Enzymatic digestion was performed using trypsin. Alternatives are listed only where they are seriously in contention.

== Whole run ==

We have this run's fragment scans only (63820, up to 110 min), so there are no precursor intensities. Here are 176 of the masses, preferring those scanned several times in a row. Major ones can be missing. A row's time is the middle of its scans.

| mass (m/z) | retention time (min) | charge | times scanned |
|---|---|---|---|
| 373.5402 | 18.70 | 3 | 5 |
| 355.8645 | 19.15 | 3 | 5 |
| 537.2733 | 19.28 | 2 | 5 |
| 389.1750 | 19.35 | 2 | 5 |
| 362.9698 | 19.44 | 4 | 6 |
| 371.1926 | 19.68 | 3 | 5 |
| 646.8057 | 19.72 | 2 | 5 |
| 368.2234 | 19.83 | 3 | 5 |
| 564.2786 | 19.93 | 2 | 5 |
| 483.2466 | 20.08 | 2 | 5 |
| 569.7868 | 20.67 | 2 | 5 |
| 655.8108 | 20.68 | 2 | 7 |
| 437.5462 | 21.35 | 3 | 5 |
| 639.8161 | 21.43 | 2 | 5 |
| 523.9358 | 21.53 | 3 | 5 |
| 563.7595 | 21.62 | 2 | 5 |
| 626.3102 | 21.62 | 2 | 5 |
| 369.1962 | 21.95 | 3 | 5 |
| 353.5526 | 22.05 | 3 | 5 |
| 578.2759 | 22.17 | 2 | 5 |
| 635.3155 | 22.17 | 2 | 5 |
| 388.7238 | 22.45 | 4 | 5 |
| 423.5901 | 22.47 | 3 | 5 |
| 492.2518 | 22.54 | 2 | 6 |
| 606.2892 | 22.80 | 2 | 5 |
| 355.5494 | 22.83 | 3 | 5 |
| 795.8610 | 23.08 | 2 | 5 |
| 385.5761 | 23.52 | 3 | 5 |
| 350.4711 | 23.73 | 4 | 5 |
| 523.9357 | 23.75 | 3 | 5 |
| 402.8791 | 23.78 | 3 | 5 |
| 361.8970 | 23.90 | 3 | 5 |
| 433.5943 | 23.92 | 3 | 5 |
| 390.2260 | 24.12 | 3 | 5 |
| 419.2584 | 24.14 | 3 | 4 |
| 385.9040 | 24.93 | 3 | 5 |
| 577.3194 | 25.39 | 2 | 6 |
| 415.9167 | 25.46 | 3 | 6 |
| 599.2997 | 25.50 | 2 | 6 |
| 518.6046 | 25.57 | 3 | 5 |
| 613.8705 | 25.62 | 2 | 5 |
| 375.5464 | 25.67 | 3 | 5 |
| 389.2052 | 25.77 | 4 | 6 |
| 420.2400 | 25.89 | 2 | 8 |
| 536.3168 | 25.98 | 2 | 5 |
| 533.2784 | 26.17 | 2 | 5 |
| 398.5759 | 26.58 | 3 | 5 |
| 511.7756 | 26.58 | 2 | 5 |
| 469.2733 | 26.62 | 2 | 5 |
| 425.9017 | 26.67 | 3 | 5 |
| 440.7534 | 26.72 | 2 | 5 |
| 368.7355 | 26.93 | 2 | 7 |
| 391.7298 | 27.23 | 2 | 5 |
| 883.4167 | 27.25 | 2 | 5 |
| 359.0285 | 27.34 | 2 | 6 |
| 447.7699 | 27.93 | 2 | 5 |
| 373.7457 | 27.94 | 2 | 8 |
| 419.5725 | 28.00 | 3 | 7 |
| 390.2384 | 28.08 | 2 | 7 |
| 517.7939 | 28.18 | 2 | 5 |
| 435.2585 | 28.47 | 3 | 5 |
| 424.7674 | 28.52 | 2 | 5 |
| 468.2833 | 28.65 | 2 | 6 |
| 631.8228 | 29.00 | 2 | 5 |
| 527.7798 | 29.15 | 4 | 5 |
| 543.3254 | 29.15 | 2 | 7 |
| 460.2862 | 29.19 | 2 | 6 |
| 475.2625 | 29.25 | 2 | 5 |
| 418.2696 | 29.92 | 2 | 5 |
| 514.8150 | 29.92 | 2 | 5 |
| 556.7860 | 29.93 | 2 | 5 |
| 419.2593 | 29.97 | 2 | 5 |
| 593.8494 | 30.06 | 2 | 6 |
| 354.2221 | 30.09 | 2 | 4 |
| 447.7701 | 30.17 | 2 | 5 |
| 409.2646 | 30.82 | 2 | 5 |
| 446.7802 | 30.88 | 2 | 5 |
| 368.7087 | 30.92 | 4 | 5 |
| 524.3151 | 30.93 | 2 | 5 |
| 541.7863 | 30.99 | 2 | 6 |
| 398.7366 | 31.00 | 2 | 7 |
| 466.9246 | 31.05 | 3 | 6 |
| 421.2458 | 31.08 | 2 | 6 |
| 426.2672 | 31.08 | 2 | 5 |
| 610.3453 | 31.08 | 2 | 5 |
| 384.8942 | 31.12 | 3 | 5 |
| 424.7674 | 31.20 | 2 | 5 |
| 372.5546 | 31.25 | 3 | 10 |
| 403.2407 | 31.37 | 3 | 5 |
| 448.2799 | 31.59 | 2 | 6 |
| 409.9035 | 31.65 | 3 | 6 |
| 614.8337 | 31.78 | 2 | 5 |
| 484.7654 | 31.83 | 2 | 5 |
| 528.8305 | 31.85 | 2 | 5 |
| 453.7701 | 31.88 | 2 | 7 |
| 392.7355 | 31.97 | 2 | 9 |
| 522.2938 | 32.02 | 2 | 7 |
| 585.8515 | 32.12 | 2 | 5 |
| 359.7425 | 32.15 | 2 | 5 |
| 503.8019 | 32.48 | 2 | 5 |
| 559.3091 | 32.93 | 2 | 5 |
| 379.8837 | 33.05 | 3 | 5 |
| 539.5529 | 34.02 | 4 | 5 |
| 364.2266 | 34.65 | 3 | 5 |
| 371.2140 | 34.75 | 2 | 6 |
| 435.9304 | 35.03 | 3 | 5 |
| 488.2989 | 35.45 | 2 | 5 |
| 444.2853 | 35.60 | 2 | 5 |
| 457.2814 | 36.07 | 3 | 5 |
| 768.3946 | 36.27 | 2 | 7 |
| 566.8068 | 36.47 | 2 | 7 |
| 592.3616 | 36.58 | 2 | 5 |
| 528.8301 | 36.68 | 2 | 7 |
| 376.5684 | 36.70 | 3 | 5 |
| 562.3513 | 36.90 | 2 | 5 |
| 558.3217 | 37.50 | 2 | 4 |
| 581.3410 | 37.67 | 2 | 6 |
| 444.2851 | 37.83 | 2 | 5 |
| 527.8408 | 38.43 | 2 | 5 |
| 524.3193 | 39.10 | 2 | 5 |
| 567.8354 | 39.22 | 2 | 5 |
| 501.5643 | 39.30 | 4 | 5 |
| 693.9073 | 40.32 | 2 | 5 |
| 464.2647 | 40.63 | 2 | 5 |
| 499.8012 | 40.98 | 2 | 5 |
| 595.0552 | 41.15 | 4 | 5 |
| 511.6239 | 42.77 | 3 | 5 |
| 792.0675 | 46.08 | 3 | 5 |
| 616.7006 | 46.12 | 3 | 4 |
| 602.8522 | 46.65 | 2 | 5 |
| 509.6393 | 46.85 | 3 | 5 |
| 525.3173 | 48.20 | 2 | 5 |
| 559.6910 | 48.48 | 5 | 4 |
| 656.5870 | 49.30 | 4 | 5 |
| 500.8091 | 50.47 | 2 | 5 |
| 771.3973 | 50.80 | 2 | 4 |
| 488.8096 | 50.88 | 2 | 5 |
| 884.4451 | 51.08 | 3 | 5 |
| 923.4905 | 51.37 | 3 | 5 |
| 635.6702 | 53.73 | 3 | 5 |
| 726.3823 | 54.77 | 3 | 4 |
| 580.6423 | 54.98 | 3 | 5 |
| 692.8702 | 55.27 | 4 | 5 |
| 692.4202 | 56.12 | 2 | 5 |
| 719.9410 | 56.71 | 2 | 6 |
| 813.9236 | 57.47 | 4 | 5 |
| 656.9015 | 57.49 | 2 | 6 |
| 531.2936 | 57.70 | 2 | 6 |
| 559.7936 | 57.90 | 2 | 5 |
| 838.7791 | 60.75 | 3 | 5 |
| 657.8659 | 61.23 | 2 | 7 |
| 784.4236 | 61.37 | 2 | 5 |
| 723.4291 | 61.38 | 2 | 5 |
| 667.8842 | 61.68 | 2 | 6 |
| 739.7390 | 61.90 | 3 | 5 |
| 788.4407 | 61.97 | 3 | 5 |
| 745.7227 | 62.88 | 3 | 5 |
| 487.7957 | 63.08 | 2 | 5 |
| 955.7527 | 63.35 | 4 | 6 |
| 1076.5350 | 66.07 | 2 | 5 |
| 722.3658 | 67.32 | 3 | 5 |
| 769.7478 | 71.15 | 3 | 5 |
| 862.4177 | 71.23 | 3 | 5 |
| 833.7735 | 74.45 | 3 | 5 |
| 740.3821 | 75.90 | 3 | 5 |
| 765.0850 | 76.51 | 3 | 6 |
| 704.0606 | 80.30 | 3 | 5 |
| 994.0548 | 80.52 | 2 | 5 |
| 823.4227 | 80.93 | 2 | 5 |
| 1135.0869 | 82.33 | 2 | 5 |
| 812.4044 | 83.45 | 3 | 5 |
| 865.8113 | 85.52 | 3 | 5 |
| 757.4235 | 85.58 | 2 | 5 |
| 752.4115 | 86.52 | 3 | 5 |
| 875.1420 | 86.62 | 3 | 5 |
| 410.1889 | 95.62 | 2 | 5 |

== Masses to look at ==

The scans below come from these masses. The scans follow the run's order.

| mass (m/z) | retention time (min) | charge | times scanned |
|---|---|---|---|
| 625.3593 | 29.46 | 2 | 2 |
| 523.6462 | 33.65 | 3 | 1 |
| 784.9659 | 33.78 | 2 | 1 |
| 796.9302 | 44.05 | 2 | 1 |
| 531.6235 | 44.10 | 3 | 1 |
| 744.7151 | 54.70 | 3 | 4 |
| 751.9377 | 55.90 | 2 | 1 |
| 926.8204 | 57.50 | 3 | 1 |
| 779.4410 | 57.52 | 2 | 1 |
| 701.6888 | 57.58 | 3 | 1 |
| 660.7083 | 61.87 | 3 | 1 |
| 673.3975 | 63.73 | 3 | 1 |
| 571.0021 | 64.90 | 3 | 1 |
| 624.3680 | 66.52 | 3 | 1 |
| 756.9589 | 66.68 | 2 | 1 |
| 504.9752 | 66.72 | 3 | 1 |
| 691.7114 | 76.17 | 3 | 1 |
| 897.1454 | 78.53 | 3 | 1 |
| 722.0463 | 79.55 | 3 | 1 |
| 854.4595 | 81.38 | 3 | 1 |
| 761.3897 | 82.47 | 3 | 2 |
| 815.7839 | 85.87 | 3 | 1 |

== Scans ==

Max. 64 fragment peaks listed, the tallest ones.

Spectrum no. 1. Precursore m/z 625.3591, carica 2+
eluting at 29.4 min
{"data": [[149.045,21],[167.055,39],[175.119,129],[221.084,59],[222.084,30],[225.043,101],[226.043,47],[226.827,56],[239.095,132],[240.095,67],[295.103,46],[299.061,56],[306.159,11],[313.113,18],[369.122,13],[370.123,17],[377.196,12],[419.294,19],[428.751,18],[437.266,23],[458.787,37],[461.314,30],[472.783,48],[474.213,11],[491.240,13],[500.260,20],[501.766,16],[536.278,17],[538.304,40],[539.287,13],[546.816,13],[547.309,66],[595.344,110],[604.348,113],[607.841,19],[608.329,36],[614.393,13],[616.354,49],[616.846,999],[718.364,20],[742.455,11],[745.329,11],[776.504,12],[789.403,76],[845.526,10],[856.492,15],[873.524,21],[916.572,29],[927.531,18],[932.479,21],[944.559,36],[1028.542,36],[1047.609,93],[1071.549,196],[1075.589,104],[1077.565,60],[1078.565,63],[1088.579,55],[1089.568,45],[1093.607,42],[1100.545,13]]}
Ions assigned: 175.119 y1 +R | 306.159 y2 +M | 377.196 y3 +A | 491.240 y4 +N | 718.364 y6 +VQ | 789.403 y7 +A | 461.314 b1 +(+304.21)-R | 873.524 b5 | 437.266 b5(2+) | 944.559 b6 +A | 472.783 b6(2+) | 538.304 b7(2+) +M | 474.213 y4-17 | 614.393 b3-17 | 742.455 b4-17 | 856.492 b5-17 | 428.751 b5-17(2+) | 927.531 b6-17 | 845.526 a5 | 616.354 p-18(2+) | 616.846 p-17(2+)
Putative peptide: (+304.21)-RAVQNAMR [99%]

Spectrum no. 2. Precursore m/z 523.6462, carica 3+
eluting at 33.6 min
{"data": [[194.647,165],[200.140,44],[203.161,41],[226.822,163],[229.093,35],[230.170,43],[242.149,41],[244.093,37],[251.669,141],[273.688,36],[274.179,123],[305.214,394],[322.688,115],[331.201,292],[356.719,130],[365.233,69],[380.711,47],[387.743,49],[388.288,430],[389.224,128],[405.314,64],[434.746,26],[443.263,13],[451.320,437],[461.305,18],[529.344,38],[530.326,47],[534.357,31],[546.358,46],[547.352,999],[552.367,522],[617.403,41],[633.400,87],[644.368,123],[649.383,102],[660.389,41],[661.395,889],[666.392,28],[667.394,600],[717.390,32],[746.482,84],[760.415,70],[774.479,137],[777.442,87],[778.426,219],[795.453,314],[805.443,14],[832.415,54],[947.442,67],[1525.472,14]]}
Ions assigned: 451.320 y1 +K(+304.21) | 552.367 y2 +T | 667.394 y3 +D | 795.453 y5 +AG | 661.395 b3 +(+304.21)-AER | 331.201 b3(2+) | 774.479 b4 +I | 387.743 b4(2+) | 534.357 y2-18 | 649.383 y3-18 | 777.442 y5-18 | 778.426 y5-17 | 389.224 y5-18(2+) | 644.368 b3-17 | 322.688 b3-17(2+) | 443.263 b6-17(2+) | 633.400 a3 | 746.482 a4 | 242.149 int. IAG | 244.093 int. AGD | 305.214 cleaved tag
Putative peptide: (+304.21)-AERIAGDTK(+304.21) [95%]

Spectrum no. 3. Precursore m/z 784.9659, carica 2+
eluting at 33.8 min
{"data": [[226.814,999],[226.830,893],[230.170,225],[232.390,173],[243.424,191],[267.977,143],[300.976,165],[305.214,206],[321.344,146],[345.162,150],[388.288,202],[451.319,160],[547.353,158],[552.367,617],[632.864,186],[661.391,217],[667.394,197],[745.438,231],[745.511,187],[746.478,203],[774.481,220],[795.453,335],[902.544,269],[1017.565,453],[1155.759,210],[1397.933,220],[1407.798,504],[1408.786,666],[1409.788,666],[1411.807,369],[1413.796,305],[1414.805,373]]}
Same neutral mass as scan 2, in a different charge state and at about the same time. Recurring here: that scan's b3, b4, y1, y2, y3 and y5.
Ions assigned: 451.319 y1 +K(+304.21) | 552.367 y2 +T | 667.394 y3 +D | 795.453 y5 +AG | 661.391 b3 +(+304.21)-AER | 774.481 b4 +I | 902.544 b6 +AG | 1017.565 b7 +D | 305.214 cleaved tag
Putative peptide: (+304.21)-AERIAGDTK(+304.21) [99%]

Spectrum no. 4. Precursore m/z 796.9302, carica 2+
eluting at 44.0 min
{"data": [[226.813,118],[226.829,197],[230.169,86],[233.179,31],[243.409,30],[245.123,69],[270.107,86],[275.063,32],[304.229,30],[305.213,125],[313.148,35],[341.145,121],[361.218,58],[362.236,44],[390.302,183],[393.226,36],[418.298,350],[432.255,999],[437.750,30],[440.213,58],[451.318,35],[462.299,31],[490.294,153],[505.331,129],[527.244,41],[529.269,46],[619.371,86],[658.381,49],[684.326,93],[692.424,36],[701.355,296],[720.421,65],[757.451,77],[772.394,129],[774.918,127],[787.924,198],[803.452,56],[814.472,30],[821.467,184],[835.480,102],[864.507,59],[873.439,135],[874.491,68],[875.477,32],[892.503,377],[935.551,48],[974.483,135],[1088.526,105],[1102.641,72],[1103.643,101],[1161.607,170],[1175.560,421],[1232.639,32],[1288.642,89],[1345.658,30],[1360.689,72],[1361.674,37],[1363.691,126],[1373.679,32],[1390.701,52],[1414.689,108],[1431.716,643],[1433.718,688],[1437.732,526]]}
Ions assigned: 361.218 y3 +VSR | 432.255 y4 +A | 701.355 y7 +PGD | 772.394 y8 +A | 873.439 y9 +T | 974.483 y10 +T | 1088.526 y11 +N | 1175.560 y12 +S | 418.298 b1 +(+304.21)-L | 505.331 b2 +S | 619.371 b3 +N | 720.421 b4 +T | 821.467 b5 +T | 892.503 b6 +A | 1161.607 b9 +PGD | 1232.639 b10 +A | 245.123 y2-17 | 529.269 y5-18 | 684.326 y7-17 | 803.452 b5-18 | 874.491 b6-18 | 875.477 b6-17 | 390.302 a1 | 692.424 a4 | 864.507 a6 | 787.924 p-18(2+) | 270.107 int. PGD | 341.145 int. APGD | 440.213 int. PGDAV | 527.244 int. PGDAVS | 305.213 cleaved tag
Putative peptide: (+304.21)-LSNTTAPGDAVSR [99%]
Another precursor seems to contribute: (+304.21)-GQPAVGPETK(+304.21), charge 2, m/z 796.47; its peaks: 451.318 y1 | 490.294 b2 | 658.381 b4 | 757.451 b5 | 814.472 b6 | 835.480 y5 | 1102.641 y8

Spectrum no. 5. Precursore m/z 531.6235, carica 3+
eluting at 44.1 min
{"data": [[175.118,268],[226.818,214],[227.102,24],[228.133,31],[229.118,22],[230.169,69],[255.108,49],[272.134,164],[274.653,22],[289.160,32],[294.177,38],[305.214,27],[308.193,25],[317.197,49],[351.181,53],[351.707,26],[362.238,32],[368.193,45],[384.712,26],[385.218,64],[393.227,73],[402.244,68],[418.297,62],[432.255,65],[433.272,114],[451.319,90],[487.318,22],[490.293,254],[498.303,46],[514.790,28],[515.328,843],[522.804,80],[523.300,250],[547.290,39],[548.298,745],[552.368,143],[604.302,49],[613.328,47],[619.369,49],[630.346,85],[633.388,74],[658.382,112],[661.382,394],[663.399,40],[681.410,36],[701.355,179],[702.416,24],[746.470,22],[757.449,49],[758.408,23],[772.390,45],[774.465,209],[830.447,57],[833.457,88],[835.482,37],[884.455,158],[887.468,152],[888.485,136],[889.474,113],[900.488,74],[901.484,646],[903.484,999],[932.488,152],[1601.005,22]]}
Same neutral mass as scan 4, in a different charge state and at about the same time. Shared peaks include that scan's b1, b3, y4, y7 and y8.
Ions assigned: 175.118 y1 +R | 432.255 y4 +AVS | 604.302 y6 +GD | 701.355 y7 +P | 351.181 y7(2+) | 772.390 y8 +A | 418.297 b1 +(+304.21)-L | 619.369 b3 +SN | 487.318 b2-18 | 305.214 cleaved tag
Putative peptide: (+304.21)-LSNTTAPGDAVSR [90%]

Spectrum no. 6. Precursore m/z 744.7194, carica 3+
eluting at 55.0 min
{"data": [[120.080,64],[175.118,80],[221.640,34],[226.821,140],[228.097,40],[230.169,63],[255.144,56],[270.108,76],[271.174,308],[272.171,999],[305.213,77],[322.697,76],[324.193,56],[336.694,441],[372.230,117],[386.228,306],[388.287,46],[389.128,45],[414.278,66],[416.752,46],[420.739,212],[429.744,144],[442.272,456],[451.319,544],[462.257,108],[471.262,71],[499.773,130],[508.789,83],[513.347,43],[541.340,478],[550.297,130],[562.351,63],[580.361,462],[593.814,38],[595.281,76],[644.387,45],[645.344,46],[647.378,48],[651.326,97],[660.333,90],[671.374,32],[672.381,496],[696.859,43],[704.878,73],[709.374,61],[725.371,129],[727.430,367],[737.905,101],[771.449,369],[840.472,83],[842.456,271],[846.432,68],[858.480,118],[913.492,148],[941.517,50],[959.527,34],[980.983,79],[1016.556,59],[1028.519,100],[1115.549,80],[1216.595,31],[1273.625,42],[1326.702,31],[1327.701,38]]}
Ions assigned: 451.319 y1 +K(+304.21) | 580.361 y2 +E | 727.430 y3 +F | 842.456 y4 +D | 913.492 y5 +A | 1028.519 y6 +D | 1115.549 y7 +S | 1216.595 y8 +T | 1273.625 y9 +G | 442.272 b1 +(+304.21)-H | 221.640 b1(2+) | 541.340 b2 +V | 271.174 b2(2+) | 672.381 b3 +M | 336.694 b3(2+) | 771.449 b4 +V | 386.228 b4(2+) | 858.480 b5 +S | 429.744 b5(2+) | 959.527 b6 +T | 1016.556 b7 +G | 660.333 b10(2+) +TSD | 562.351 y2-18 | 840.472 b5-18 | 420.739 b5-18(2+) | 941.517 b6-18 | 471.262 b6-18(2+) | 499.773 b7-18(2+) | 550.297 b8-18(2+) | 593.814 b9-18(2+) | 651.326 b10-18(2+) | 414.278 a1 | 513.347 a2 | 644.387 a3 | 389.128 int. SDAD | 120.080 imm F | 305.213 cleaved tag
Putative peptide: (+304.21)-HVMVSTGTSDADFEK(+304.21) [99%]

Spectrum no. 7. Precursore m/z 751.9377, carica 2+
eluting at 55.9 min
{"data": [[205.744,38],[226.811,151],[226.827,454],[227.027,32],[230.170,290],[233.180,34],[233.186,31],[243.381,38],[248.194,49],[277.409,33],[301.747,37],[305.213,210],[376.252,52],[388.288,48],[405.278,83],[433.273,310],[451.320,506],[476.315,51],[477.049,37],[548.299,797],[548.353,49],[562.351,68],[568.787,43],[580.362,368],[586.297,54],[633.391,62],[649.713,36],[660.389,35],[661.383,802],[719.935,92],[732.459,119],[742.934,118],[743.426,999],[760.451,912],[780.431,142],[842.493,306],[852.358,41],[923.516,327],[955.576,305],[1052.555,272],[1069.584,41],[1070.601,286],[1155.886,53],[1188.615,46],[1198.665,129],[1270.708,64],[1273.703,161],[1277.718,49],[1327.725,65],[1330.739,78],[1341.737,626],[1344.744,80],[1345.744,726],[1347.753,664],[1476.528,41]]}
Ions assigned: 451.320 y1 +K(+304.21) | 580.362 y2 +E | 743.426 y3 +Y | 842.493 y4 +V | 955.576 y5 +L | 1070.601 y6 +D | 433.273 b1 +(+304.21)-Q | 548.299 b2 +D | 661.383 b3 +L | 760.451 b4 +V | 923.516 b5 +Y | 1052.555 b6 +E | 562.351 y2-18 | 405.278 a1 | 633.391 a3 | 732.459 a4 | 742.934 p-18(2+) | 305.213 cleaved tag
Putative peptide: (+304.21)-QDLVYEK(+304.21) [99%]

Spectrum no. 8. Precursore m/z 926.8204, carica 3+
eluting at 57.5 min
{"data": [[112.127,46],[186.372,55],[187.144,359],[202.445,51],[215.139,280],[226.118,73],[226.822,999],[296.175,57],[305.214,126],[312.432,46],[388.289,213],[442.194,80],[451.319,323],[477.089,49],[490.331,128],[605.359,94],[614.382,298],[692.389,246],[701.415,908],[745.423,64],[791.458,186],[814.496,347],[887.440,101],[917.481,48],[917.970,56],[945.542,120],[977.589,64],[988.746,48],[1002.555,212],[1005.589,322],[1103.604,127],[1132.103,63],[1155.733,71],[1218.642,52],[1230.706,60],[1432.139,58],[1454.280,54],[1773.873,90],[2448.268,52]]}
Ions assigned: 451.319 y1 +K(+304.21) | 614.382 y2 +Y | 701.415 y3 +S | 814.496 y4 +I | 945.542 y5 +M | 1002.555 y6 +G | 1103.604 y7 +T | 1218.642 y8 +D | 1773.873 y13 | 887.440 y13(2+) | 1132.103 y15(2+) +GK(+304.21) | 215.139 b2 +TI | 1005.589 b7 | 1230.706 b9 +PQ | 2448.268 y17-17 | 187.144 a2 | 977.589 a7 | 226.118 int. PQ | 442.194 int. PQTD | 490.331 int. GK(+304.21) | 605.359 int. DGK(+304.21) | 692.389 int. SDGK(+304.21) | 305.214 cleaved tag
Putative peptide: TIVSDGK(+304.21)PQTDNDTGMISYK(+304.21) [99%]

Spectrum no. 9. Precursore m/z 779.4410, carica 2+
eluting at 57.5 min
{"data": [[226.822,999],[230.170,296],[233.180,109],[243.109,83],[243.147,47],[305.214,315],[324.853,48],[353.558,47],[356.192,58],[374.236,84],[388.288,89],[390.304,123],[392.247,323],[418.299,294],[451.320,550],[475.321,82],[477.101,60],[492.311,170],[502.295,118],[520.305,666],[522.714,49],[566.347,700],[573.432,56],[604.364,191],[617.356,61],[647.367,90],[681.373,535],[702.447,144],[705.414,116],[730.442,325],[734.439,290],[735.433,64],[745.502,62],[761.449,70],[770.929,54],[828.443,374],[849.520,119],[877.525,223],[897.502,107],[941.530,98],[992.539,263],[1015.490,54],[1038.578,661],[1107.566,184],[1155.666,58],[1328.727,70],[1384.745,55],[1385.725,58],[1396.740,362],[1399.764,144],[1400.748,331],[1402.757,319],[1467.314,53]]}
Ions assigned: 451.320 y1 +K(+304.21) | 566.347 y2 +D | 681.373 y3 +N(+0.98) | 828.443 y4 +F | 941.530 y5 +I | 1038.578 y6 +P | 392.247 b1 +(+304.21)-S | 520.305 b2 +Q | 617.356 b3 +P | 730.442 b4 +I | 992.539 b6 +FN(+0.98) | 1107.566 b7 +D | 502.295 b2-18 | 492.311 a2 | 702.447 a4 | 770.929 p-17(2+) | 305.214 cleaved tag
Putative peptide: (+304.21)-SQPIFN(+0.98)DK(+304.21) [99%]

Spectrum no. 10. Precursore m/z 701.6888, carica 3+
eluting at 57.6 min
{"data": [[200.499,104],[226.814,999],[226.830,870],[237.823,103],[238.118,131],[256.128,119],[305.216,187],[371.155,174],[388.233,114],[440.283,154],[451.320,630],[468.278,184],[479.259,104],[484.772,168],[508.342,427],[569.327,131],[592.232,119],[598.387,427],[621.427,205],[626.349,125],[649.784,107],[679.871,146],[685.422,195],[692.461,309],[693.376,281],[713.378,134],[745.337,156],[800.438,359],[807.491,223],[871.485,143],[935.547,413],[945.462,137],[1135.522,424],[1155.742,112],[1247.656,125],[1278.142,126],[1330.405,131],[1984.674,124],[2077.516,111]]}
Ions assigned: 451.320 y1 +K(+304.21) | 598.387 y2 +F | 685.422 y3 +S | 871.485 y5 +AN(+0.98) | 484.772 y6(2+) +P | 468.278 b1 +(+304.21)-Y | 569.327 b2 +T | 626.349 b3 +G | 713.378 b4 +S | 1135.522 b8 | 945.462 b6-18 | 440.283 a1 | 371.155 int. PAN(+0.98)S | 305.216 cleaved tag
Putative peptide: (+304.21)-YTGSSYGDPAN(+0.98)SFK(+304.21) [99%]

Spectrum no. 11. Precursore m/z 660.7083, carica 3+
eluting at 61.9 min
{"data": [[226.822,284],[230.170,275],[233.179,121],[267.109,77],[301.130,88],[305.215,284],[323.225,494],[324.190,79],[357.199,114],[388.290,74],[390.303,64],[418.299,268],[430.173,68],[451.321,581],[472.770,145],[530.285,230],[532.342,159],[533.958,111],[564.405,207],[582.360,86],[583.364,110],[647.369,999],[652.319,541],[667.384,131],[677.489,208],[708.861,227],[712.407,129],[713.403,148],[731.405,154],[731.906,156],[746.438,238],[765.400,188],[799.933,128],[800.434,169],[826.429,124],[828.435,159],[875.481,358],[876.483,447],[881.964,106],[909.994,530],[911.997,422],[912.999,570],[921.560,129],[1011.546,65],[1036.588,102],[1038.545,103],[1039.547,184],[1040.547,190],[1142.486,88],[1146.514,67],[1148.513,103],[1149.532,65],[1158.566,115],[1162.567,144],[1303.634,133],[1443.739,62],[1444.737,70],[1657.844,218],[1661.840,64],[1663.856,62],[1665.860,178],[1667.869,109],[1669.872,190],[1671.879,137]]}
Ions assigned: 451.321 y1 +K(+304.21) | 564.405 y2 +I | 667.384 y9(2+) | 532.342 b3 +(+304.21)-VGA | 647.369 b4 +D | 305.215 cleaved tag
Putative peptide: (+304.21)-VGADFVMSFGTIK(+304.21) [90%]

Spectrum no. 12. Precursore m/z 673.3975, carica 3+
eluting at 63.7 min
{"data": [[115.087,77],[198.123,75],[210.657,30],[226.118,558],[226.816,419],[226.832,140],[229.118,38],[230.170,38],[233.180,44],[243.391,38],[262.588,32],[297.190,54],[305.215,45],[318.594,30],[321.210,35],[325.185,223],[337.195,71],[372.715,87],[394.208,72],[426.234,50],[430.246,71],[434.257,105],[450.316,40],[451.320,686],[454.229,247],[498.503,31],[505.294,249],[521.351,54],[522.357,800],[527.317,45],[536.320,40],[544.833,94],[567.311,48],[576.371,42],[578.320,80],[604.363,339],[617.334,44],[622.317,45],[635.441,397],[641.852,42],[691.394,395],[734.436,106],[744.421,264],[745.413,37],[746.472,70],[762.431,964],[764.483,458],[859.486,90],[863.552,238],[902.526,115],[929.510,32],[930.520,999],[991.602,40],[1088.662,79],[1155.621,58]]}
Ions assigned: 451.320 y1 +K(+304.21) | 522.357 y2 +A | 635.441 y3 +L | 764.483 y4 +E | 863.552 y5 +V | 991.602 y6 +Q | 1088.662 y7 +P | 544.833 y7(2+) | 434.257 b1 +(+304.21)-E | 505.294 b2 +A | 604.363 b3 +V | 691.394 b4 +S | 762.431 b5 +A | 859.486 b6 +P | 930.520 b7 +A | 1155.621 b9 +PQ | 746.472 y4-18 | 536.320 y7-17(2+) | 744.421 b5-18 | 576.371 a3 | 734.436 a5 | 902.526 a7 | 198.123 int. PQ-28 | 226.118 int. PQ | 229.118 int. VE | 325.185 int. PQV | 394.208 int. PAPQ | 454.229 int. PQVE | 567.311 int. PQVEL | 622.317 int. PAPQVE | 305.215 cleaved tag
Putative peptide: (+304.21)-EAVSAPAPQVELAK(+304.21) [99%]

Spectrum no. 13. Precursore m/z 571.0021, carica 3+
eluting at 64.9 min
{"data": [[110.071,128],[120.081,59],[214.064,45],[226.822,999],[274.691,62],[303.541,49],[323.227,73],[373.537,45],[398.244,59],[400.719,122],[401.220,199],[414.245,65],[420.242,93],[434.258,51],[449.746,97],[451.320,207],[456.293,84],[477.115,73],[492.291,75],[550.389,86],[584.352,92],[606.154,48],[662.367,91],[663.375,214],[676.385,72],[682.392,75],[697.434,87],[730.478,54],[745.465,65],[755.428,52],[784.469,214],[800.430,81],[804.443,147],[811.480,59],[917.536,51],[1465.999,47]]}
Ions assigned: 451.320 y1 +K(+304.21) | 550.389 y2 +V | 434.258 b1 +(+304.21)-E | 676.385 b3 +IE | 804.443 b4 +Q | 917.536 b5 +L | 730.478 y4-64
Putative peptide: (+304.21)-EIEQLPM(+15.99)VK(+304.21) [99%]

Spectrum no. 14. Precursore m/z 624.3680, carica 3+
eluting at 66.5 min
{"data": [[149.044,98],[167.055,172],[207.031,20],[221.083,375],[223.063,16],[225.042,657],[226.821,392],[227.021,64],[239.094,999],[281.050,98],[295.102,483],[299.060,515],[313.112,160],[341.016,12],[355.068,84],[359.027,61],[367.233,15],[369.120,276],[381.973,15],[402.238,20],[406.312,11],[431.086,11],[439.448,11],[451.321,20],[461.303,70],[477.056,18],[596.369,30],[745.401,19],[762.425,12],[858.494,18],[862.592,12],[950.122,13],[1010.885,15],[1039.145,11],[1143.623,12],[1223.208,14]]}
Ions assigned: no assignments
Putative peptide: no peptide assigned

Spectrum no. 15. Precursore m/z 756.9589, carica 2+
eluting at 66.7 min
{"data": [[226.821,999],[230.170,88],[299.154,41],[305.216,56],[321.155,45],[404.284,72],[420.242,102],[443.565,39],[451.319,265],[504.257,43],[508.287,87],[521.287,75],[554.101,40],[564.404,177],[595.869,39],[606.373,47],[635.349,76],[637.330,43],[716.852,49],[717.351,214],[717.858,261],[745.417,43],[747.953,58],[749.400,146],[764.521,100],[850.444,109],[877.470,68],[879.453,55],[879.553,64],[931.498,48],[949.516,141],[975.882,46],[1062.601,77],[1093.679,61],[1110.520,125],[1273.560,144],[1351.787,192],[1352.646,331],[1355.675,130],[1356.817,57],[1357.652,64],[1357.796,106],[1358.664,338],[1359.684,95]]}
Ions assigned: 451.319 y1 +K(+304.21) | 564.404 y2 +L | 764.521 y4 +TV | 879.553 y5 +D | 1093.679 y7 +TI | 420.242 b1 +(+304.21)-D | 521.287 b2 +T | 749.400 b4 +ID | 850.444 b5 +T | 949.516 b6 +V | 1062.601 b7 +L | 931.498 b6-18 | 606.373 a3 | 747.953 p-18(2+) | 305.216 cleaved tag
Putative peptide: (+304.21)-DTIDTVLK(+304.21) [99%]

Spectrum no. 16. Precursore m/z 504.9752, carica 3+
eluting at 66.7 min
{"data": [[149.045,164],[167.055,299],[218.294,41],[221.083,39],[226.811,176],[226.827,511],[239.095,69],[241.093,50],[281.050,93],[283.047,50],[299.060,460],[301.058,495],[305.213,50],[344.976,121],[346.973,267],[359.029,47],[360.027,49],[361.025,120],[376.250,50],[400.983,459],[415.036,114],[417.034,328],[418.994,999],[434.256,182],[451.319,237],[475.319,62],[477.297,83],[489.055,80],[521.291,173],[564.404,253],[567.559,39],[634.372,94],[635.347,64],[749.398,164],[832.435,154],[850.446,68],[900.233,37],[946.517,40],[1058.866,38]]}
Same neutral mass as scan 15, in a different charge state and at about the same time. Shared peaks include scan 15's b2, b4, b5, y1 and y2.
Ions assigned: 451.319 y1 +K(+304.21) | 564.404 y2 +L | 521.291 b2 +(+304.21)-DT | 634.372 b3 +I | 749.398 b4 +D | 850.446 b5 +T | 832.435 b5-18 | 305.213 cleaved tag
Putative peptide: (+304.21)-DTIDTVLK(+304.21) [99%]

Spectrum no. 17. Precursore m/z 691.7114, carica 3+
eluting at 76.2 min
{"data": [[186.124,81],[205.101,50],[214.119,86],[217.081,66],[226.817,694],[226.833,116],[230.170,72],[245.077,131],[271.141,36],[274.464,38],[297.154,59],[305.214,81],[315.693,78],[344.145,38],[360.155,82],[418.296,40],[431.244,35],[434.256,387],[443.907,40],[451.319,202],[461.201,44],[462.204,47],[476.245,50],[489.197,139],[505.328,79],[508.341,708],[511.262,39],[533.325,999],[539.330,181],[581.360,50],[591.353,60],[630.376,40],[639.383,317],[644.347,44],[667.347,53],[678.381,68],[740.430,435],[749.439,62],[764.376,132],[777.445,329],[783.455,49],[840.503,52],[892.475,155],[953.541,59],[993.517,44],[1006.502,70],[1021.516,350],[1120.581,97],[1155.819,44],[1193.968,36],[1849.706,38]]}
Ions assigned: 451.319 y1 +K(+304.21) | 508.341 y2 +G | 639.383 y3 +M | 740.430 y4 +T | 953.541 y6 +NV | 434.256 b1 +(+304.21)-E | 533.325 b2 +V | 630.376 b3 +P | 777.445 b4 +F | 892.475 b5 +N(+0.98) | 1021.516 b6 +E | 1120.581 b7 +V | 505.328 a2 | 993.517 a6 | 186.124 int. VN-28 | 214.119 int. VN | 217.081 int. N(+0.98)E-28 | 245.077 int. N(+0.98)E | 344.145 int. N(+0.98)EV | 360.155 int. PFN(+0.98) | 489.197 int. PFN(+0.98)E | 305.214 cleaved tag
Putative peptide: (+304.21)-EVPFN(+0.98)EVNVTMGK(+304.21) [99%]

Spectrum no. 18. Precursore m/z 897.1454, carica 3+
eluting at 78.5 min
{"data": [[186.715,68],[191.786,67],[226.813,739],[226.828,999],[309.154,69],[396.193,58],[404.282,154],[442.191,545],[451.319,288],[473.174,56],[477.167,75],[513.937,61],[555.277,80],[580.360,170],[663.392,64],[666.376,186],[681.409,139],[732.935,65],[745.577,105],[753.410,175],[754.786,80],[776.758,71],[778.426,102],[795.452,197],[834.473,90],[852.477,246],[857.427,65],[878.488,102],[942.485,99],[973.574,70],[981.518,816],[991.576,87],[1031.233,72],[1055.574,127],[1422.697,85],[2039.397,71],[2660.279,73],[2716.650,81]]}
Ions assigned: 451.319 y1 +K(+304.21) | 580.360 y2 +E | 681.409 y3 +T | 795.452 y4 +N | 942.485 y5 +M(+15.99) | 1055.574 y6 +I | 404.282 b1 +(+304.21)-V | 666.376 b3 +FD | 753.410 b4 +S | 852.477 b5 +V | 981.518 b6 +E | 1422.697 b10 | 663.392 y3-18 | 778.426 y4-17 | 878.488 y5-64 | 991.576 y6-64 | 834.473 b5-18 | 442.191 int. PTQD | 555.277 int. PTQDI
Putative peptide: (+304.21)-VFDSVEPTQDIVIM(+15.99)NTEK(+304.21) [99%]

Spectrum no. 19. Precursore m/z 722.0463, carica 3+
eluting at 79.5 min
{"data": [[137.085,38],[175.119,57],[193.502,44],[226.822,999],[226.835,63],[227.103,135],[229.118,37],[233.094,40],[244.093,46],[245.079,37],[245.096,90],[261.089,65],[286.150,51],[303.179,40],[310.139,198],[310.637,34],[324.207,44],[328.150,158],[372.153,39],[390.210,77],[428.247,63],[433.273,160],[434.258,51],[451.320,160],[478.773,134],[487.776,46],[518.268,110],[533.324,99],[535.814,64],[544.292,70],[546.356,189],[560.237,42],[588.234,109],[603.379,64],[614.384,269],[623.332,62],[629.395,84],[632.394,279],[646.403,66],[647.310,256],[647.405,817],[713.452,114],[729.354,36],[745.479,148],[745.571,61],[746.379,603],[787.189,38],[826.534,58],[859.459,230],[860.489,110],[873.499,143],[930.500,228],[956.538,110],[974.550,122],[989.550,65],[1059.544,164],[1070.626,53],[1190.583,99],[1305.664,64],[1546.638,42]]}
Ions assigned: 175.119 y1 +R | 303.179 y2 +Q | 390.210 y3 +S | 518.268 y4 +Q | 647.310 y5 +E | 746.379 y6 +V | 859.459 y7 +I | 930.500 y8 +A | 1059.544 y9 +E | 1190.583 y10 +M | 433.273 b1 +(+304.21)-Q | 546.356 b2 +L | 647.405 b3 +T | 873.499 b5 +PE | 974.550 b6 +T | 1305.664 b9 +MEA | 286.150 y2-17 | 729.354 y6-17 | 629.395 b3-18 | 956.538 b6-18 | 227.103 int. PE | 229.118 int. VE | 233.094 int. TM | 261.089 int. ME | 310.139 int. TPE-18 | 328.150 int. TPE | 588.234 int. PETME
Putative peptide: (+304.21)-QLTPETMEAIVEQSQR [99%]
Another precursor seems to contribute: (+304.21)-EVVIDENVINEGAQPM(+15.99)LVYK(+304.21), charge 4, m/z 721.90; its peaks: 451.320 y1 | 533.324 b2 | 614.384 y2 | 632.394 b3 | 713.452 y3 | 745.479 b4 | 826.534 y4 | 989.550 b6 | 1070.626 y6

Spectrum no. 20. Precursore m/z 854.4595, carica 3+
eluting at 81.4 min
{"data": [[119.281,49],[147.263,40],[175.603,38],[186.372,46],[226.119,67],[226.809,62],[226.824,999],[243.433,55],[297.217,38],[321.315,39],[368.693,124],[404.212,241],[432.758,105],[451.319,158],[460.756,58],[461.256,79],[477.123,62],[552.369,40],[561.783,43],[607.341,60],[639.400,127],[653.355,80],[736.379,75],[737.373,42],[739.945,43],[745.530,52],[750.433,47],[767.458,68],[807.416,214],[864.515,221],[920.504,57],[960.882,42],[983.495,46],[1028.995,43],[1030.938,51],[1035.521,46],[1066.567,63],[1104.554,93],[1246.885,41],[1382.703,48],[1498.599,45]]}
Ions assigned: 451.319 y1 +K(+304.21) | 552.369 y2 +T | 639.400 y3 +S | 767.458 y4 +Q | 864.515 y5 +P | 432.758 y5(2+) | 1066.567 y7 +DS | 607.341 b3 +(+304.21)-SSQ | 736.379 b4 +E | 807.416 b5 +A | 920.504 b6 +L | 1035.521 b7 +D | 1382.703 b10 +SFL | 750.433 y4-17 | 1104.554 b8-18
Putative peptide: (+304.21)-SSQEALDSFLLDSPQSTK(+304.21) [99%]

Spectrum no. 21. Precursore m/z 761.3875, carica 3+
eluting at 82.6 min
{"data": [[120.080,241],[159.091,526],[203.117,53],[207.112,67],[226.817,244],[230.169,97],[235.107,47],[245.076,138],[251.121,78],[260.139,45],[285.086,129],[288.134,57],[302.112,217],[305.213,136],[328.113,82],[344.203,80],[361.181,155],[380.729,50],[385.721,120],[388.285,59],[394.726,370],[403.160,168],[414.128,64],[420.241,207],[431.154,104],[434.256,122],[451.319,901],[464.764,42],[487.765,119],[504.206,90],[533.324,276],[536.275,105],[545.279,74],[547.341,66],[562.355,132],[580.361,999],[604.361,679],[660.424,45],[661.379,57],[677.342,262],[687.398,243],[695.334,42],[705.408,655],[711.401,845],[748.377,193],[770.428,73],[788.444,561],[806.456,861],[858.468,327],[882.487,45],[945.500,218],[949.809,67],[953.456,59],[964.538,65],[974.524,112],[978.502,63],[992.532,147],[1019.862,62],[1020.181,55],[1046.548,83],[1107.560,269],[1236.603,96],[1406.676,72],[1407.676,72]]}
Ions assigned: 451.319 y1 +K(+304.21) | 580.361 y2 +E | 711.401 y3 +M | 858.468 y4 +F | 945.500 y5 +S | 1046.548 y6 +T | 420.241 b1 +(+304.21)-D | 533.324 b2 +L | 604.361 b3 +A | 705.408 b4 +T | 806.456 b5 +T | 992.532 b6 +W | 1107.560 b7 +D | 1236.603 b8 +E | 562.355 y2-18 | 687.398 b4-18 | 788.444 b5-18 | 974.524 b6-18 | 1406.676 b10-18 | 964.538 a6 | 207.112 int. SF-28 | 235.107 int. SF | 245.076 int. DE | 260.139 int. TW-28 | 288.134 int. TW | 302.112 int. WD | 403.160 int. TWD | 431.154 int. WDE | 504.206 int. TTWD | 120.080 imm F | 159.091 imm W | 305.213 cleaved tag | 1407.676 b10-18 isotope
Putative peptide: (+304.21)-DLATTWDETSFMEK(+304.21) [99%]

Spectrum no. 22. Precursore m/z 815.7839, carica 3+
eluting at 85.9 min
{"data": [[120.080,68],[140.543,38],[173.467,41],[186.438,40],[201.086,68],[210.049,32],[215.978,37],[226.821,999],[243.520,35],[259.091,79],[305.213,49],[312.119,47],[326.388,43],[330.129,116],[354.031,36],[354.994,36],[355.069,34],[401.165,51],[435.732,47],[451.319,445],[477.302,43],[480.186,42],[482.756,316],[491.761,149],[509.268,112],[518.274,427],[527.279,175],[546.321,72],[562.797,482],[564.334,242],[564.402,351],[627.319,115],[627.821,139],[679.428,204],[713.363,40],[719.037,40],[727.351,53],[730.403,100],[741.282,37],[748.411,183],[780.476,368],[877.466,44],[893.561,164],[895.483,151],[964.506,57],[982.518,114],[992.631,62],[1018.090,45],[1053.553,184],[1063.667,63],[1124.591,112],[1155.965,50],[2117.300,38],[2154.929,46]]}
Ions assigned: 451.319 y1 +K(+304.21) | 564.402 y2 +I | 679.428 y3 +D | 780.476 y4 +T | 893.561 y5 +L | 992.631 y6 +V | 1063.667 y7 +A | 477.302 b2 +(+304.21)-AT | 564.334 b3 +S | 748.411 b5 +PS | 895.483 b6 +F | 982.518 b7 +S | 1053.553 b8 +A | 1124.591 b9 +A | 546.321 b3-18 | 730.403 b5-18 | 877.466 b6-18 | 964.506 b7-18 | 201.086 int. AE | 259.091 int. EE | 312.119 int. AEE-18 | 330.129 int. AEE | 401.165 int. AAEE | 120.080 imm F | 305.213 cleaved tag
Putative peptide: (+304.21)-ATSPSFSAAEEAVLTDIK(+304.21) [99%]

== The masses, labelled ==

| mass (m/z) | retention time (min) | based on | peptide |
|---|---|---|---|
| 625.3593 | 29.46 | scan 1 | (+304.21)-RAVQNAMR |
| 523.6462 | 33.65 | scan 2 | (+304.21)-AERIAGDTK(+304.21) |
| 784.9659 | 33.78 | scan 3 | (+304.21)-AERIAGDTK(+304.21) |
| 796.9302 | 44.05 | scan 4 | (+304.21)-LSNTTAPGDAVSR |
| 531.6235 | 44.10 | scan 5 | (+304.21)-LSNTTAPGDAVSR |
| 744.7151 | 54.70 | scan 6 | (+304.21)-HVMVSTGTSDADFEK(+304.21) |
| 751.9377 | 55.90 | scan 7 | (+304.21)-QDLVYEK(+304.21) |
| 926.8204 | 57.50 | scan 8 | TIVSDGK(+304.21)PQTDNDTGMISYK(+304.21) |
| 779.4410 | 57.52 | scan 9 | (+304.21)-SQPIFN(+0.98)DK(+304.21) |
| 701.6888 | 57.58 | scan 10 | (+304.21)-YTGSSYGDPAN(+0.98)SFK(+304.21) |
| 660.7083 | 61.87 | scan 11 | (+304.21)-VGADFVMSFGTIK(+304.21) |
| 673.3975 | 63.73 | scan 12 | (+304.21)-EAVSAPAPQVELAK(+304.21) |
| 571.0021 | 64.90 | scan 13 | (+304.21)-EIEQLPM(+15.99)VK(+304.21) |
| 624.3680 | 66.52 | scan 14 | not assigned |
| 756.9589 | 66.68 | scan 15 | (+304.21)-DTIDTVLK(+304.21) |
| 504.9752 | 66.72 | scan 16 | (+304.21)-DTIDTVLK(+304.21) |
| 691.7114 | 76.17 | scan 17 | (+304.21)-EVPFN(+0.98)EVNVTMGK(+304.21) |
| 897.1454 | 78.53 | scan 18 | (+304.21)-VFDSVEPTQDIVIM(+15.99)NTEK(+304.21) |
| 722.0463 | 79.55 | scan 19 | (+304.21)-QLTPETMEAIVEQSQR |
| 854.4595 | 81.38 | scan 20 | (+304.21)-SSQEALDSFLLDSPQSTK(+304.21) |
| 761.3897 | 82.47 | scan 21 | (+304.21)-DLATTWDETSFMEK(+304.21) |
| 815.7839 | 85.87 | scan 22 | (+304.21)-ATSPSFSAAEEAVLTDIK(+304.21) |